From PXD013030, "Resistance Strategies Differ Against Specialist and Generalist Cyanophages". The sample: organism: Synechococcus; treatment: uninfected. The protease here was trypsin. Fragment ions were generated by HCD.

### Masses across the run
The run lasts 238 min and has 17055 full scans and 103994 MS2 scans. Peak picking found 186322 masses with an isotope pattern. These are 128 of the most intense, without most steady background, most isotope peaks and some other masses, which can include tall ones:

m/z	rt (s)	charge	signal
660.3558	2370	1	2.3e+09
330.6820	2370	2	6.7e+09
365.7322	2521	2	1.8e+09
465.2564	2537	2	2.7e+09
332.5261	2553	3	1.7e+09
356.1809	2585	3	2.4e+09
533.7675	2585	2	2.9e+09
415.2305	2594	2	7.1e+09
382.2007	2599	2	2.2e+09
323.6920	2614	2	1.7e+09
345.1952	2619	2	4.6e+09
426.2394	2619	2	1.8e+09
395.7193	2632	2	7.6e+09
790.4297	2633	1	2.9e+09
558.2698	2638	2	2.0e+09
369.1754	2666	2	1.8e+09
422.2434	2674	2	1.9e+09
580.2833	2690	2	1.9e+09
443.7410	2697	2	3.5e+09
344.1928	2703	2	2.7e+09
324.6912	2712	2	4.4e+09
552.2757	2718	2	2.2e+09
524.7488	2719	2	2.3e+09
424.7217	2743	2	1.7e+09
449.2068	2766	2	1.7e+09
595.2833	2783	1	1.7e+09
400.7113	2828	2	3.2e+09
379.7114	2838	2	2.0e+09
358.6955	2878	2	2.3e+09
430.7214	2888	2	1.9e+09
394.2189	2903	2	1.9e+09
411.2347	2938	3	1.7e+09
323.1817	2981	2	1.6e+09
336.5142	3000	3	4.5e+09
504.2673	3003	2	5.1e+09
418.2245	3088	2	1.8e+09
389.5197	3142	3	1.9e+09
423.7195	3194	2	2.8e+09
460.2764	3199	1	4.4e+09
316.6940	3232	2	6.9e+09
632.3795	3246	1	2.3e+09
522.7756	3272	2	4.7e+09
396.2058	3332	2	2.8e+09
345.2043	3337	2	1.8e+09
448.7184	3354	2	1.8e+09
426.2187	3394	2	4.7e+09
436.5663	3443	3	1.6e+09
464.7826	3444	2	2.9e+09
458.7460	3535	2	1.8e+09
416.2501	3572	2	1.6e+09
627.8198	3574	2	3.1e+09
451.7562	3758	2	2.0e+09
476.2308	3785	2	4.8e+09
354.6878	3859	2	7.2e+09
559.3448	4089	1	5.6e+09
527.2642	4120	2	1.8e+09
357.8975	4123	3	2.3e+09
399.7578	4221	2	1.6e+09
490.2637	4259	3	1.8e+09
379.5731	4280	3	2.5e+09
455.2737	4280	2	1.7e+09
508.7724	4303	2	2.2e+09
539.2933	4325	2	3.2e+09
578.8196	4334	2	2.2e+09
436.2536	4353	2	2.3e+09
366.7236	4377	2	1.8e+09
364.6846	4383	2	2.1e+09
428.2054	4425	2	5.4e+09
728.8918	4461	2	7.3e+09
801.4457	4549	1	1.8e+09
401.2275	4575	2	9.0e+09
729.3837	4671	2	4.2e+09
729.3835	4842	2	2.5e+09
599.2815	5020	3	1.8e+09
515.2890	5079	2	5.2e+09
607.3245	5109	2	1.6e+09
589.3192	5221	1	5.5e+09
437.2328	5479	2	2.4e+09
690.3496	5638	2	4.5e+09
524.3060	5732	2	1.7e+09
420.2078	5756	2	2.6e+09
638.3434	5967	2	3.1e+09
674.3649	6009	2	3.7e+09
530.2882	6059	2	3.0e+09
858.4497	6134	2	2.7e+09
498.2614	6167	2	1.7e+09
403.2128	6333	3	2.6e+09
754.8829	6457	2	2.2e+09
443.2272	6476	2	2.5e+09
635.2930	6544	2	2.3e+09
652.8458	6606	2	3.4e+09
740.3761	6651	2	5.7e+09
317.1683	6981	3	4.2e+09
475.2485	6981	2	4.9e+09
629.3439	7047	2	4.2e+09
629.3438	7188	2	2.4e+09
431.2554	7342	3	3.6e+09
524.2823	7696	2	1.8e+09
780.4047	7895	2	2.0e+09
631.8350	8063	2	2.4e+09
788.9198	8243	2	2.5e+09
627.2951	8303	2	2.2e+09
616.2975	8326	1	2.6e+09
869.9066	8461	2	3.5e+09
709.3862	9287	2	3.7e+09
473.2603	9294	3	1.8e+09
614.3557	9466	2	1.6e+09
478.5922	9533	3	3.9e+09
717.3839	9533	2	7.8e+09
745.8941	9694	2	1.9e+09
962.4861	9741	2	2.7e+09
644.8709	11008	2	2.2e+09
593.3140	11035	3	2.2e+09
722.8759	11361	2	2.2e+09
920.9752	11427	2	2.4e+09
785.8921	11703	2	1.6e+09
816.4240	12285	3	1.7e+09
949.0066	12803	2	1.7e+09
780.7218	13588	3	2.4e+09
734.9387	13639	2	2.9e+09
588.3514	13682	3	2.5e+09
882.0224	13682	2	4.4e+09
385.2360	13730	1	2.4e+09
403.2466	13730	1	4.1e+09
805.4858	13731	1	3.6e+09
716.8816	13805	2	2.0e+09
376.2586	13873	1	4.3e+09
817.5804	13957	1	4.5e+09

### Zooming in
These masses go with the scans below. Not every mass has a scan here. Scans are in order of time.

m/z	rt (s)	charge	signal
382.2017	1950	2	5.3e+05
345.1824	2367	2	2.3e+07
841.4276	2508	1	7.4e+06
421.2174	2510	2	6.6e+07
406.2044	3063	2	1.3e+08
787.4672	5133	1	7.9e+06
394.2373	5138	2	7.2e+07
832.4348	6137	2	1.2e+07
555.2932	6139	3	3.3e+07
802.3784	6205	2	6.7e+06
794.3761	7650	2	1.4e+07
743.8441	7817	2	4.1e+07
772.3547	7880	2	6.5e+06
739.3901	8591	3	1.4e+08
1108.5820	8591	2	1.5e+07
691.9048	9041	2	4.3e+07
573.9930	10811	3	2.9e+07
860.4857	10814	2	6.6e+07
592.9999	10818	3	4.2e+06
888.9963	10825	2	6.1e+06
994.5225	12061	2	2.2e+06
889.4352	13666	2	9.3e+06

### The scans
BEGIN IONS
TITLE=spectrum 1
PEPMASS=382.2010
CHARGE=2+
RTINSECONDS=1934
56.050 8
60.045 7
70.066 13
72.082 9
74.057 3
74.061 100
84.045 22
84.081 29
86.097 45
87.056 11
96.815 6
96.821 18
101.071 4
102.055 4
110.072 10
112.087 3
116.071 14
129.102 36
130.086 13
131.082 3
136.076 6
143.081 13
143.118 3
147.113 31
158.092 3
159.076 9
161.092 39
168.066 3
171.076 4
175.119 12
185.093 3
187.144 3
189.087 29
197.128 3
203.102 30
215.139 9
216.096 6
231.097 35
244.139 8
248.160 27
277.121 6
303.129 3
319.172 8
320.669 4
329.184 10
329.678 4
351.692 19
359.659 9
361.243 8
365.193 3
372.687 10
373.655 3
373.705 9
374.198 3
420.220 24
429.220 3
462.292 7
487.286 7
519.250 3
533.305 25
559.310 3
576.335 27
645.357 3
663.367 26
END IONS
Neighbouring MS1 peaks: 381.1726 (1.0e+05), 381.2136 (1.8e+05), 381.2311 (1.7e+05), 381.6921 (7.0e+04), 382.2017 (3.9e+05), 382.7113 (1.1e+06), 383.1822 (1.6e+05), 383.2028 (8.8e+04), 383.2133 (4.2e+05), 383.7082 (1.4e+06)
Ranking:
#1 TEITGSR | fairly confident
Ion assignments:
- imm S, 60.045
- a1, 74.061
- imm E-H2O, 84.045
- imm L/I, 86.097
- imm E, 102.055
- imm R-NH3, 112.087
- y1-NH3, 158.092
- y1, 175.119
- a2, 203.102
- b2, 231.097
- y2-H2O, 244.139
- y3, 319.172
- y4, 420.220
- y5, 533.305
Probable co-eluting peptide: TSNTITK, charge 2, m/z 382.71; its peaks: y1 147.113, b2 189.087, y2 248.160, b3 303.129, y3 361.243, y4 462.292, y5 576.335, y6 663.367

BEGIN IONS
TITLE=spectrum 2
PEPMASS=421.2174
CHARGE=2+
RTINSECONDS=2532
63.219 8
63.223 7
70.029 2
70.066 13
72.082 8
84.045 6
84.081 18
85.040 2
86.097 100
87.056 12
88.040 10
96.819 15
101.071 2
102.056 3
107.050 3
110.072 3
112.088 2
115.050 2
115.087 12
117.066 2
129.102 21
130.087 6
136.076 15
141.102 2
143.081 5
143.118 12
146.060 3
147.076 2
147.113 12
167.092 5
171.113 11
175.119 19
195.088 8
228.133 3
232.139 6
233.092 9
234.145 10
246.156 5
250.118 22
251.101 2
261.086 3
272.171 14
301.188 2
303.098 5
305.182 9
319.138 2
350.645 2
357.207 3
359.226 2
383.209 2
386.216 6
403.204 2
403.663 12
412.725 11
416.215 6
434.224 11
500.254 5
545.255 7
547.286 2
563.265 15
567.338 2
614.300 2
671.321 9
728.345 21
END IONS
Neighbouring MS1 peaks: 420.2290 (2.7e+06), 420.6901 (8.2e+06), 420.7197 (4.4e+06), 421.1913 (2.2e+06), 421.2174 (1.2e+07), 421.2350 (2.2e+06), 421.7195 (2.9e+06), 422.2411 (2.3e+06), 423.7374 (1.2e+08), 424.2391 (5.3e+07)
Ranking:
#1 LGGNNNPR | confident
Ion assignments:
- imm P, 70.066
- imm L/I, 86.097
- imm N, 87.056
- imm R-NH3, 112.088
- a2, 143.118
- b2, 171.113
- y1, 175.119
- b3, 228.133
- y2, 272.171
- y3, 386.216
- y4, 500.254
- y5, 614.300
- y6, 671.321
- y7, 728.345

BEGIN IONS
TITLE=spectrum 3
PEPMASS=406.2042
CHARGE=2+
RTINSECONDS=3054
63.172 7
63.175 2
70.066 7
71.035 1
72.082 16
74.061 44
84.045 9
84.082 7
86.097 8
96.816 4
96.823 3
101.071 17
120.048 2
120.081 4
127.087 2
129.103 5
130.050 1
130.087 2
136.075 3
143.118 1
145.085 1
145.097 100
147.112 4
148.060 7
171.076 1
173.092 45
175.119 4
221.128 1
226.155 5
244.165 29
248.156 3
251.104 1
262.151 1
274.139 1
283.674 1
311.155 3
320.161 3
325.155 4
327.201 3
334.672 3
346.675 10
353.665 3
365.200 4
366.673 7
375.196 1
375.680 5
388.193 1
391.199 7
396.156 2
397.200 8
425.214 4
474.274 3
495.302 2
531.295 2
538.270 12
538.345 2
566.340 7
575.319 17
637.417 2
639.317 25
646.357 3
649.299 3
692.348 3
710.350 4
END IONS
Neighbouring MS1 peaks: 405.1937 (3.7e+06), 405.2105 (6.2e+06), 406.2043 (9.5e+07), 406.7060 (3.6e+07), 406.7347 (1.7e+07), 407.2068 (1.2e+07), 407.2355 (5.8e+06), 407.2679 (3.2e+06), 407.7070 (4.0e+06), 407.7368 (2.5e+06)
Ranking:
#1 TATFM[+15.9949]PK | confident
Ion assignments:
- imm P, 70.066
- a1, 74.061
- imm K-NH3, 84.082
- imm F, 120.081
- y1-H2O, 129.103
- y1-NH3, 130.087
- a2, 145.097
- y1, 147.112
- b2, 173.092
- y2-H2O, 226.155
- y2, 244.165
- b3, 274.139
- y5-H2O++, 311.155
- y5++, 320.161
- y3-CH4SO, 327.201
- y6-H2O++, 346.675
- y3, 391.199
- internal TFM[+15.9949], 396.156
- prec-H2O++, 397.200
- y4-CH4SO, 474.274
- y4, 538.270
- y5-CH4SO, 575.319
- y5, 639.317
- y6-CH4SO, 646.357
- y6-H2O, 692.348
- y6, 710.350

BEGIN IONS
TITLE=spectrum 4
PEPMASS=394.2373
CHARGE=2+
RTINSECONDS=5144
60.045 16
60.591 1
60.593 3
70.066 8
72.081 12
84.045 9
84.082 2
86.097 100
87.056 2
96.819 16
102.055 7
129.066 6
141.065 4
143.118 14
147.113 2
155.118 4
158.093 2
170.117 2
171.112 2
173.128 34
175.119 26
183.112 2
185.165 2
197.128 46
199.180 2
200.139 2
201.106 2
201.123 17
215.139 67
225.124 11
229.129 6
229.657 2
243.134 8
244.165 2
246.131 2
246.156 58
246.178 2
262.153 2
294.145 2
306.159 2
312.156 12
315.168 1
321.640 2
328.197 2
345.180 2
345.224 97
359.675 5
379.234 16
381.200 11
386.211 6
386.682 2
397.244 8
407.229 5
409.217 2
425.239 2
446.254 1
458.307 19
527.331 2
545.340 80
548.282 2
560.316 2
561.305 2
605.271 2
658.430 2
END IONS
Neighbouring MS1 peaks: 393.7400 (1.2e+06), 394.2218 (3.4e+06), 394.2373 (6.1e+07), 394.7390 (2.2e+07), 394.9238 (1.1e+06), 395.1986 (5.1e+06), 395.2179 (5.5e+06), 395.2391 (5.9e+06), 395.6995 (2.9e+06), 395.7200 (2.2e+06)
Ranking:
#1 ELSLVAR | confident
Ion assignments:
- imm S, 60.045
- imm V, 72.081
- imm E-H2O, 84.045
- imm L/I, 86.097
- a1, 102.055
- internal VA-CO, 143.118
- y1-NH3, 158.093
- internal VA, 171.112
- internal LS-CO, 173.128
- y1, 175.119
- internal LS-H2O, 183.112
- internal LS, 201.123
- a2, 215.139
- b2-H2O, 225.124
- y2-NH3, 229.129
- y4++, 229.657
- b2, 243.134
- y2, 246.156
- b3-H2O, 312.156
- y3-NH3, 328.197
- y3, 345.224
- b4-H2O, 425.239
- y4, 458.307
- y5-H2O, 527.331
- y5, 545.340
- y6, 658.430

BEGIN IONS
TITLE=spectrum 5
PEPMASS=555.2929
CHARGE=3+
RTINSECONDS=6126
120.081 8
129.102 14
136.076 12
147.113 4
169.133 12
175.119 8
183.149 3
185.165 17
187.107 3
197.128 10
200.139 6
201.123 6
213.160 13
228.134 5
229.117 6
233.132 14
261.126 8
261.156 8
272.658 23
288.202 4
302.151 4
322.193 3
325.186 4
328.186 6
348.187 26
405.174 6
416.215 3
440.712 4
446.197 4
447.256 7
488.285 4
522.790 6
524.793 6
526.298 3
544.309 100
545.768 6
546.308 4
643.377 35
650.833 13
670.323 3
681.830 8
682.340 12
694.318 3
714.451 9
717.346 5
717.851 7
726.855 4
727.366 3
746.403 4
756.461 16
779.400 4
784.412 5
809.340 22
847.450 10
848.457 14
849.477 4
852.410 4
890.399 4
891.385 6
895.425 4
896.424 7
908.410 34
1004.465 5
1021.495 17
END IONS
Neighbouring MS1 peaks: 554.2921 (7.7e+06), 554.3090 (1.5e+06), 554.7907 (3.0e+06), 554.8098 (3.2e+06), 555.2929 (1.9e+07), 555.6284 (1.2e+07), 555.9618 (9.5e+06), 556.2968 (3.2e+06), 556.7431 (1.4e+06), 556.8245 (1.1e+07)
Ranking:
#1 SKNNSYDVIVPVSGGK | confident
Ion assignments:
- y1-H2O, 129.102
- imm Y, 136.076
- y1, 147.113
- internal VP-CO, 169.133
- internal VI-CO, 185.165
- y2-NH3, 187.107
- internal VP, 197.128
- internal VI, 213.160
- y3, 261.156
- y6++, 272.658
- y7++, 322.193
- internal DVI, 328.186
- y4, 348.187
- b7++, 405.174
- b8-NH3++, 446.197
- y5, 447.256
- y6-H2O, 526.298
- y6, 544.309
- y7, 643.377
- b6, 694.318
- y8, 756.461
- b7, 809.340
- b8-H2O, 890.399
- b8-NH3, 891.385
- b8, 908.410
- b9-NH3, 1004.465
- b9, 1021.495

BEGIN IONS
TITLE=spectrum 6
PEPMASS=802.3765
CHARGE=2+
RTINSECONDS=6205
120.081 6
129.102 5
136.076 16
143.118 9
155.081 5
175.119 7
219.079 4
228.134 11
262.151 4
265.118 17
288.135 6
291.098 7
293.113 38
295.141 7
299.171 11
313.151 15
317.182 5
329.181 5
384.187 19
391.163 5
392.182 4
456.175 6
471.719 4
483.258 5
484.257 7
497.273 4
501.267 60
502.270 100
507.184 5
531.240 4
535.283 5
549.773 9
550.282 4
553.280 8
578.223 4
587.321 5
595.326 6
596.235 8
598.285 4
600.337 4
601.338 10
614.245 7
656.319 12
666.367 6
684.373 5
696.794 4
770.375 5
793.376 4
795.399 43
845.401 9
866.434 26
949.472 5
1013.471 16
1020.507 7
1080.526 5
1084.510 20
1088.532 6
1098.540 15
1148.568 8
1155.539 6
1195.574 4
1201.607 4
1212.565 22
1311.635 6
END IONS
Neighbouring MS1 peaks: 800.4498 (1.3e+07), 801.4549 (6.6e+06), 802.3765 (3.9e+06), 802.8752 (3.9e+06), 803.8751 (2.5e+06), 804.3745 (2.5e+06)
Ranking:
#1 YEVGAAM[+15.9949]APYSSVSR | confident
Ion assignments:
- imm Y, 136.076
- y1, 175.119
- internal VGA, 228.134
- y2, 262.151
- a2, 265.118
- b2, 293.113
- internal VGAA, 299.171
- b3, 392.182
- y5, 535.283
- y13++, 656.319
- prec-CH4SO++, 770.375
- prec-H2O++, 793.376
- y7, 795.399
- y8, 866.434
- y9-CH4SO, 949.472
- y9, 1013.471
- y10-CH4SO, 1020.507
- y10, 1084.510
- y12-CH4SO, 1148.568
- y11, 1155.539
- y12, 1212.565
- y13, 1311.635

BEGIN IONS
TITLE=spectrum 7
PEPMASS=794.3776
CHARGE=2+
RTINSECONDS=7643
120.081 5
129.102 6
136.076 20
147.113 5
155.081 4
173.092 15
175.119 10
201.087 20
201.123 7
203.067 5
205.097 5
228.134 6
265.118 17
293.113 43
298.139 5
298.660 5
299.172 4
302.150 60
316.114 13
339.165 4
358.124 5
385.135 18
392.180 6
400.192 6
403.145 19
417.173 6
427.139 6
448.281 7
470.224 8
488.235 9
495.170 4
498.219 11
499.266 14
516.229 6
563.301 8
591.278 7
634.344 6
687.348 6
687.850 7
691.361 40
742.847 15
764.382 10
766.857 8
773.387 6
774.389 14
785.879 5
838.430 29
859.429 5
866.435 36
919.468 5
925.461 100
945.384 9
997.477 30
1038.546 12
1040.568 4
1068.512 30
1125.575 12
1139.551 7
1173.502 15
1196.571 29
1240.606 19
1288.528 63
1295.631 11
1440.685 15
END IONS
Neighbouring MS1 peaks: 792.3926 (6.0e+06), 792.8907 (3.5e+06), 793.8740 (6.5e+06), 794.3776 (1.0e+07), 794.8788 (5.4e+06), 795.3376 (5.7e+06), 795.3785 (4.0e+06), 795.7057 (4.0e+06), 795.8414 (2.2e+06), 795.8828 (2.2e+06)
Compared with scan 6, the neutral mass is about 16.00 Da lighter. Shared peaks include scan 6's b2, b3, y1 and y8. Moved by the same mass: that scan's y9 to 997.477, y10 to 1068.512, y11 to 1139.551, y12 to 1196.571, y13 to 1295.631.
Ranking:
#1 YEVGAAMAPYSSVSR | confident
Ion assignments:
- imm Y, 136.076
- y1, 175.119
- internal VGA, 228.134
- a2, 265.118
- b2, 293.113
- internal VGAA, 299.172
- b3, 392.180
- b6, 591.278
- y8, 866.435
- y9, 997.477
- y10, 1068.512
- y11, 1139.551
- y12, 1196.571
- y13, 1295.631
Probable co-eluting peptide: SRPTASDDDLDDPW, charge 2, m/z 795.34; its peaks: y1 205.097, y2 302.150, y3 417.173, b9 945.384, b11 1173.502, b12 1288.528

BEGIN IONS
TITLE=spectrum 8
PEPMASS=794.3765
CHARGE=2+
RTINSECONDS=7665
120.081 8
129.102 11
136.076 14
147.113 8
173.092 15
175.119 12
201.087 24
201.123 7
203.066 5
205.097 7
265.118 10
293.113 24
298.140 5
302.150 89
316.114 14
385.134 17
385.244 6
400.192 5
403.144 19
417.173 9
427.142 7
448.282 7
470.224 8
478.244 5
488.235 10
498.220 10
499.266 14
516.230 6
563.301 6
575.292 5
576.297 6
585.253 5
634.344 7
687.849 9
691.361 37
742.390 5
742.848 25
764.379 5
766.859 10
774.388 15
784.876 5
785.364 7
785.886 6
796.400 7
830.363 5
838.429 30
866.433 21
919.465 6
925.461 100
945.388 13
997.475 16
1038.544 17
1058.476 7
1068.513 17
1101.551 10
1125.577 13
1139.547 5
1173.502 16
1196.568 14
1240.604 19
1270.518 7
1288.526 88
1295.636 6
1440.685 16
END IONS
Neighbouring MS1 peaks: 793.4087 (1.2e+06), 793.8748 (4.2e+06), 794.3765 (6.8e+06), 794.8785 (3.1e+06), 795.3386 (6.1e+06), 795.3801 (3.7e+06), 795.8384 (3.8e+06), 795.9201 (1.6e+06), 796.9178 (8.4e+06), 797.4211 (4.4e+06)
The same precursor as scan 7 and at about the same time. The peaks in common include that scan's b2, y1, y8, y9, y10, y11, y12 and y13.
Ranking:
#1 YEVGAAMAPYSSVSR | confident
Ion assignments:
- imm Y, 136.076
- y1, 175.119
- a2, 265.118
- b2, 293.113
- prec-H2O++, 785.364
- y8, 866.433
- y9, 997.475
- y10, 1068.513
- y11, 1139.547
- y12, 1196.568
- y13, 1295.636
Probable co-eluting peptide: SRPTASDDDLDDPW, charge 2, m/z 795.34; its peaks: y1 205.097, y2 302.150, y3 417.173, b8 830.363, b9 945.388, b10 1058.476, b11 1173.502, b12 1288.526

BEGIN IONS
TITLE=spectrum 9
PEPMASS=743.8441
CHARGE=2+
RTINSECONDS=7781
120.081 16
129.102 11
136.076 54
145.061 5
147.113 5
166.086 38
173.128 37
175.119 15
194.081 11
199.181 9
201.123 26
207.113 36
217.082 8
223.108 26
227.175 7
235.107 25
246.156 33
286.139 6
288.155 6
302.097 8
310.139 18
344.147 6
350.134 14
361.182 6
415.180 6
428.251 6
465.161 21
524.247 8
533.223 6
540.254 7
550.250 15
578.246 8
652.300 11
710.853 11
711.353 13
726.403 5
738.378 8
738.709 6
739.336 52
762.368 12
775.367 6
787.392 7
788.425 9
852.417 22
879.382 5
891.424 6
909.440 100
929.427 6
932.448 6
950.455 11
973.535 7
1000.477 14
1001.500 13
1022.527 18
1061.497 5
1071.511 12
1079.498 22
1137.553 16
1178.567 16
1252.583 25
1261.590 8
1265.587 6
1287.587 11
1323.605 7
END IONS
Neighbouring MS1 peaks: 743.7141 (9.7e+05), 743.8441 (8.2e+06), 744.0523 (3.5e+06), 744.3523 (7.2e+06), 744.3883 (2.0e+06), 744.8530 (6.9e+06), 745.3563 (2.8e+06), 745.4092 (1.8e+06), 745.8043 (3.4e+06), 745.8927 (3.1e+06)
Ranking:
#1 YADDLGLSQYDAR | confident
Ion assignments:
- imm Y, 136.076
- internal LS-CO, 173.128
- y1, 175.119
- internal LS, 201.123
- a2, 207.113
- b2, 235.107
- y2, 246.156
- internal DLG, 286.139
- internal ADD, 302.097
- internal DDL, 344.147
- b3, 350.134
- y3, 361.182
- internal ADDL, 415.180
- b4, 465.161
- y4, 524.247
- a5, 550.250
- b5, 578.246
- y5, 652.300
- y6, 739.336
- y7, 852.417
- y8-H2O, 891.424
- y8, 909.440
- y9, 1022.527
- y10, 1137.553
- y11, 1252.583
- y12, 1323.605

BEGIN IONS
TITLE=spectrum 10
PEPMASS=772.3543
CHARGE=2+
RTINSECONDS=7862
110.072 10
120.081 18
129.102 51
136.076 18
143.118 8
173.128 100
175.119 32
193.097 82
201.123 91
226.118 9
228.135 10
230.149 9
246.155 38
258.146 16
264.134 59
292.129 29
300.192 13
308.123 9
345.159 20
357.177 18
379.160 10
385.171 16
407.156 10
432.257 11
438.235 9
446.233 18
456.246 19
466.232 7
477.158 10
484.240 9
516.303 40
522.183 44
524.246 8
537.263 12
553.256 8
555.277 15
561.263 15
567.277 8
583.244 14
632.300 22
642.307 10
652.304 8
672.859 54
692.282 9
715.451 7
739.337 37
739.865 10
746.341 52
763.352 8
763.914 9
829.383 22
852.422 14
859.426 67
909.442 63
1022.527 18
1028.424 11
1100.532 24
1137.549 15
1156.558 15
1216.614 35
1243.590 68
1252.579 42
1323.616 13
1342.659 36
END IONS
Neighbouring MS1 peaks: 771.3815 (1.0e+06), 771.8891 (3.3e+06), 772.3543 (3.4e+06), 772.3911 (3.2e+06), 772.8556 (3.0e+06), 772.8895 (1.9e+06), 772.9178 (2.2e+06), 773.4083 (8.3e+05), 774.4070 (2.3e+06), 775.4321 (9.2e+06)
Compared with scan 9, this peptide measures about 57.02 Da heavier. The peaks in common include scan 9's y5, y6, y7, y8, y9, y10, y11 and y12. Shifted by that mass: that scan's b2 to 292.129, b3 to 407.156, b4 to 522.183.
Ranking:
#1 [+57.0215]-YADDLGLSQYDAR | fairly confident
Ion assignments:
- imm Y, 136.076
- y1, 175.119
- a1, 193.097
- y2, 246.155
- internal GLS, 258.146
- a2, 264.134
- b2, 292.129
- a3, 379.160
- b3, 407.156
- b4, 522.183
- y4, 524.246
- y5, 652.304
- b6, 692.282
- y6, 739.337
- prec-H2O++, 763.352
- y7, 852.422
- y8, 909.442
- y9, 1022.527
- y10, 1137.549
- y11, 1252.579
- y12, 1323.616

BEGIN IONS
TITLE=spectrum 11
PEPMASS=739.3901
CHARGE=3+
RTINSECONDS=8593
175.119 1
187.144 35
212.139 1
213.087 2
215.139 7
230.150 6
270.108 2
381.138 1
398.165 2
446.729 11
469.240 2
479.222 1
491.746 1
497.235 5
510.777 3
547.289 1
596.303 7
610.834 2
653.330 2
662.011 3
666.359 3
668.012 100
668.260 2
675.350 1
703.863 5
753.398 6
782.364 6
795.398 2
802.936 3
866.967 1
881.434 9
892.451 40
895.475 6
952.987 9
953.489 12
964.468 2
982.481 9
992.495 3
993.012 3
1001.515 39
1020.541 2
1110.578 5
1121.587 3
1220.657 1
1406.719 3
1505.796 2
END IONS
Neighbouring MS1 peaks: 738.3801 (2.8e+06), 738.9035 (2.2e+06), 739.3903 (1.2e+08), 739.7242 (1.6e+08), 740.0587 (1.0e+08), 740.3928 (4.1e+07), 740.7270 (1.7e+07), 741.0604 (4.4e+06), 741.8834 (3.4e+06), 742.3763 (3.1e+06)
Ranking:
#1 TLPN[+0.9840]GQVVGEVTKPETINYR | confident
Ion assignments:
- y1, 175.119
- a2, 187.144
- internal TK-H2O, 212.139
- internal PN[+0.9840], 213.087
- b2, 215.139
- internal TK, 230.150
- internal PN[+0.9840]G, 270.108
- internal PN[+0.9840]GQ, 398.165
- y7++, 446.729
- internal PN[+0.9840]GQV, 497.235
- y8++, 510.777
- internal PN[+0.9840]GQVV, 596.303
- y10++, 610.834
- y5, 666.359
- y18+++, 668.012
- y11++, 675.350
- y12++, 703.863
- y13++, 753.398
- y6, 795.398
- y14++, 802.936
- y15++, 866.967
- y7, 892.451
- y16++, 895.475
- y17++, 952.987
- y17++ iso1, 953.489
- y18-NH3++, 993.012
- y18++, 1001.515
- y8, 1020.541
- y9, 1121.587
- y10, 1220.657
- y12, 1406.719
- y13, 1505.796

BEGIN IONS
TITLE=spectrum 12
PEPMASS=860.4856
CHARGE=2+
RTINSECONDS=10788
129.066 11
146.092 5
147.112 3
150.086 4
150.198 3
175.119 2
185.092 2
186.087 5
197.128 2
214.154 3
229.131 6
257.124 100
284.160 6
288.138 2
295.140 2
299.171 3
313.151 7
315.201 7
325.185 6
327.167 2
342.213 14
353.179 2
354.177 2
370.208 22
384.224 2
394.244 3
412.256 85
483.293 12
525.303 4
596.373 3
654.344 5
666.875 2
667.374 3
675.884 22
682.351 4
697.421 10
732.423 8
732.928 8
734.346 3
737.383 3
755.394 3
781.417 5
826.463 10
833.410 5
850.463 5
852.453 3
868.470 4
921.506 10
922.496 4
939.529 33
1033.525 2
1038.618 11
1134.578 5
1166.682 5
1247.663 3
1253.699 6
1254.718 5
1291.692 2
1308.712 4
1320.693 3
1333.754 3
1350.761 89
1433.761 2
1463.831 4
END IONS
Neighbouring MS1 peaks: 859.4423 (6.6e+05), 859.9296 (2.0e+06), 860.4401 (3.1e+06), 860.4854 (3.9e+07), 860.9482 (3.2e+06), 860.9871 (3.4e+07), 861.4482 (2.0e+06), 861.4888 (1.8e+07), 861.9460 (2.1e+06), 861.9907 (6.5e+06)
Ranking:
#1 AGQLPSQVLETLAPPAK | confident
Ion assignments:
- b2, 129.066
- y1, 147.112
- internal PS, 185.092
- internal GQ, 186.087
- a3, 229.131
- b3, 257.124
- internal PSQ-H2O, 295.140
- internal GQL, 299.171
- internal PSQ, 313.151
- y3, 315.201
- a4, 342.213
- b4-NH3, 353.179
- b4, 370.208
- y4-H2O, 394.244
- y4, 412.256
- y5, 483.293
- internal PSQVL, 525.303
- y6, 596.373
- internal PSQVLE, 654.344
- y13-H2O++, 666.875
- y13-NH3++, 667.374
- y13++, 675.884
- b7, 682.351
- y7, 697.421
- y14++, 732.423
- y14++ iso1, 732.928
- b8, 781.417
- y8, 826.463
- y10, 1038.618
- y11, 1166.682
- y12, 1253.699
- b13-NH3, 1291.692
- b13, 1308.712
- y13-NH3, 1333.754
- y13, 1350.761
- y14, 1463.831

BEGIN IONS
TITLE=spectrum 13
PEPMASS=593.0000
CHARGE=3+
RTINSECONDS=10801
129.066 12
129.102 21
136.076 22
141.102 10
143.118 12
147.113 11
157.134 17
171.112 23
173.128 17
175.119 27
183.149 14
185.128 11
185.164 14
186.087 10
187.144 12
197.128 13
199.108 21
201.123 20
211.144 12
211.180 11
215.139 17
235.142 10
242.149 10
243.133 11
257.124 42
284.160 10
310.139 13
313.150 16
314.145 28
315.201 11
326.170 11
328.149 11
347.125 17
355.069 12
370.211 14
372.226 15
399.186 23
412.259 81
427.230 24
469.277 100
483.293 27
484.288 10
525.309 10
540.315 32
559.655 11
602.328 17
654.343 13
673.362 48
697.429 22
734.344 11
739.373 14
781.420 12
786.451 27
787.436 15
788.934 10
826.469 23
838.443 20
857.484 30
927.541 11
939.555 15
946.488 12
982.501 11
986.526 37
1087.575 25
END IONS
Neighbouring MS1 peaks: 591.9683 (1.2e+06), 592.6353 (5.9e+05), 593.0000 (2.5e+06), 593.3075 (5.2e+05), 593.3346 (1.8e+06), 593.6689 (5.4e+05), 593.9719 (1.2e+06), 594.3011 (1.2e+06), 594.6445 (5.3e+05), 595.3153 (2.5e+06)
Relative to scan 12, the neutral mass is about 57.02 Da heavier. The peaks in common include scan 12's y1, y3, y4, y5, y7 and y8. Shifted by that mass: scan 12's b2 to 186.087, b3 to 314.145, b4 to 427.230, b7 to 739.373, b8 to 838.443.
Ranking:
#1 [+57.0215]-AGQLPSQVLETLAPPAK | leaning
Ion assignments:
- b1, 129.066
- y1-H2O, 129.102
- y1, 147.113
- b2, 186.087
- y2-NH3, 201.123
- y5++, 242.149
- internal PSQ, 313.150
- b3, 314.145
- y3, 315.201
- y4, 412.259
- b4, 427.230
- y5, 483.293
- internal PSQVLE, 654.343
- y7, 697.429
- b7, 739.373
- y8, 826.469
- b8, 838.443
- y9, 939.555

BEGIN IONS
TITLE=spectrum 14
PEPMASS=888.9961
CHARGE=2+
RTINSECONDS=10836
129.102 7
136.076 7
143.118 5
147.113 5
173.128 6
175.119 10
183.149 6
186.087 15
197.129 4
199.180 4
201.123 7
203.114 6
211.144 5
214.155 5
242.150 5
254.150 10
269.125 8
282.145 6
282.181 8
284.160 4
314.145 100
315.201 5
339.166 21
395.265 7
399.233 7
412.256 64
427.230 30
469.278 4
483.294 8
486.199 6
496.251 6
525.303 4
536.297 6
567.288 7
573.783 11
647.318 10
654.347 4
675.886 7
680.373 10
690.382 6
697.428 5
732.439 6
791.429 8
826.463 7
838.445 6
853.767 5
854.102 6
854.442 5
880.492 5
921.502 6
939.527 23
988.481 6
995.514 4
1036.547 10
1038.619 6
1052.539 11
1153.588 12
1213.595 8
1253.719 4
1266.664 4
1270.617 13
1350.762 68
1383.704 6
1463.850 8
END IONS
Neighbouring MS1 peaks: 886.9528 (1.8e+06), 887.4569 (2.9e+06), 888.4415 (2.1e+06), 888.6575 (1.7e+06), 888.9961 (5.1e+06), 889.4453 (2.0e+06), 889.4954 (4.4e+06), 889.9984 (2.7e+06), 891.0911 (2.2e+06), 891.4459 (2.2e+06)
Relative to scan 12, this peptide measures about 57.02 Da heavier. The peaks in common include scan 12's y5, y7, y8, y10, y12, y13, y13++ and y14. Shifted by that mass: that scan's b2 to 186.087, b3 to 314.145, b4 to 427.230, b8 to 838.445.
Ranking:
#1 [+57.0215]-AGQLPSQVLETLAPPAK | leaning
Ion assignments:
- y1-H2O, 129.102
- y1, 147.113
- internal LP-CO, 183.149
- b2, 186.087
- y2-NH3, 201.123
- internal LP, 211.144
- internal QL-CO, 214.155
- internal QL, 242.150
- internal LAP, 282.181
- b3, 314.145
- y3, 315.201
- a4, 399.233
- y4, 412.256
- b4, 427.230
- y5, 483.294
- internal PSQVL, 525.303
- internal PSQVLE, 654.347
- y13++, 675.886
- y7, 697.428
- y8, 826.463
- b8, 838.445
- prec-NH3++, 880.492
- y10, 1038.619
- y12, 1253.719
- y13, 1350.762
- y14, 1463.850

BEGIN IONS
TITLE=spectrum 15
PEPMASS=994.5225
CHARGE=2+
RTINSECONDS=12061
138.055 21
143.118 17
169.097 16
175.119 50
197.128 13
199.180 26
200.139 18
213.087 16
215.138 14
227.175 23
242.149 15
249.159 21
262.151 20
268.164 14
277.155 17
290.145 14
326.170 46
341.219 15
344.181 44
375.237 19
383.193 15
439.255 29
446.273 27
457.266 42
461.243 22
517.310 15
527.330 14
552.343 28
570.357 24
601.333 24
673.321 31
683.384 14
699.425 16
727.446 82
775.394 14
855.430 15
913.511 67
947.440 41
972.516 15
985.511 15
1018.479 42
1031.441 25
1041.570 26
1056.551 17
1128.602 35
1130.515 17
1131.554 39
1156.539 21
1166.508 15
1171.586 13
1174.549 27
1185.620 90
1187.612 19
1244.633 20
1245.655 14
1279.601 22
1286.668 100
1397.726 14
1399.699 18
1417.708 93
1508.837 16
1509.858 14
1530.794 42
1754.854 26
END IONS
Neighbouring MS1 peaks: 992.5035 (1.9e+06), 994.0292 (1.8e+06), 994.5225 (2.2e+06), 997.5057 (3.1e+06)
Ranking:
#1 ETLLLMTGSQGEPLAALSR selected as M+1 | fairly confident
Ion assignments:
- y1, 175.119
- internal TL-H2O, 197.128
- internal LL-CO, 199.180
- b2-H2O, 213.087
- internal TL, 215.138
- internal LL, 227.175
- y2, 262.151
- b3-H2O, 326.170
- b3, 344.181
- y3, 375.237
- b4-H2O, 439.255
- y4, 446.273
- b4, 457.266
- y5, 517.310
- b5-H2O, 552.343
- b6-H2O, 683.384
- y7, 727.446
- y9, 913.511
- prec-NH3++, 985.511
- y10, 1041.570
- y11, 1128.602
- y12, 1185.620
- y13, 1286.668
- y14-H2O, 1399.699
- y14, 1417.708
- y15, 1530.794

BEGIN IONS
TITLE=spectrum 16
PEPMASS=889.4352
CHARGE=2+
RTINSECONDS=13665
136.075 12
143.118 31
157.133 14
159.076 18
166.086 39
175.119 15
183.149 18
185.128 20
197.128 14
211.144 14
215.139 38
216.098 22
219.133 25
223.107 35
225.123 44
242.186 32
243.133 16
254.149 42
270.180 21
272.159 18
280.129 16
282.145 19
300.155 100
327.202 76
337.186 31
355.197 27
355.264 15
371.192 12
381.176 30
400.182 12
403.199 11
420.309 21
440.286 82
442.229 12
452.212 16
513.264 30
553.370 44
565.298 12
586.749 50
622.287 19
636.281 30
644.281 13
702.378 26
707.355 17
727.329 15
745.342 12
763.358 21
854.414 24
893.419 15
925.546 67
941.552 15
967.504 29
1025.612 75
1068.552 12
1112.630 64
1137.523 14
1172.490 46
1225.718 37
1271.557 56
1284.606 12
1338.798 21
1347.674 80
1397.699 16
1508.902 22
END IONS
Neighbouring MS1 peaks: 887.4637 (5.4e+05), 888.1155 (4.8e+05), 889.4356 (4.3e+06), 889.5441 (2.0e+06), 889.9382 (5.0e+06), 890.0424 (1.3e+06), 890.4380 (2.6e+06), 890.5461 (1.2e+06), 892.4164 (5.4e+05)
Ranking:
#1 ELGMPIIMHDFITGGF | confident
Ion assignments:
- y1, 166.086
- a2, 215.139
- internal TGG, 216.098
- y2, 223.107
- b2-H2O, 225.123
- b2, 243.133
- a3, 272.159
- y3, 280.129
- b3-H2O, 282.145
- b3, 300.155
- y4, 381.176
- internal PIIMHD, 707.355
- y8, 893.419
- b11, 1284.606
- y12, 1347.674
- b12, 1397.699

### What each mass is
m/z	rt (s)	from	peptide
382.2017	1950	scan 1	TEITGSR
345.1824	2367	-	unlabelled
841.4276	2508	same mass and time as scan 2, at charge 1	LGGNNNPR
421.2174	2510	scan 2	LGGNNNPR
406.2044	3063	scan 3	TATFM[+15.9949]PK
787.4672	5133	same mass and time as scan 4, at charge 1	ELSLVAR
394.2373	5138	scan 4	ELSLVAR
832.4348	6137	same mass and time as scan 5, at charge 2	SKNNSYDVIVPVSGGK
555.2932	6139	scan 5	SKNNSYDVIVPVSGGK
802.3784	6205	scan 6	YEVGAAM[+15.9949]APYSSVSR
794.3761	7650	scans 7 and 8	YEVGAAMAPYSSVSR
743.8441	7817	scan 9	YADDLGLSQYDAR
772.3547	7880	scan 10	[+57.0215]-YADDLGLSQYDAR
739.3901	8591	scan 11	TLPN[+0.9840]GQVVGEVTKPETINYR
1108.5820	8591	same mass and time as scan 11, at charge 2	TLPN[+0.9840]GQVVGEVTKPETINYR
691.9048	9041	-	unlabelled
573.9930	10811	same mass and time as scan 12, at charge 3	AGQLPSQVLETLAPPAK
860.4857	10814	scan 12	AGQLPSQVLETLAPPAK
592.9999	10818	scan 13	[+57.0215]-AGQLPSQVLETLAPPAK (uncertain)
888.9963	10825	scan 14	[+57.0215]-AGQLPSQVLETLAPPAK (uncertain)
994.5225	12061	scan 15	ETLLLMTGSQGEPLAALSR selected as M+1
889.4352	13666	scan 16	ELGMPIIMHDFITGGF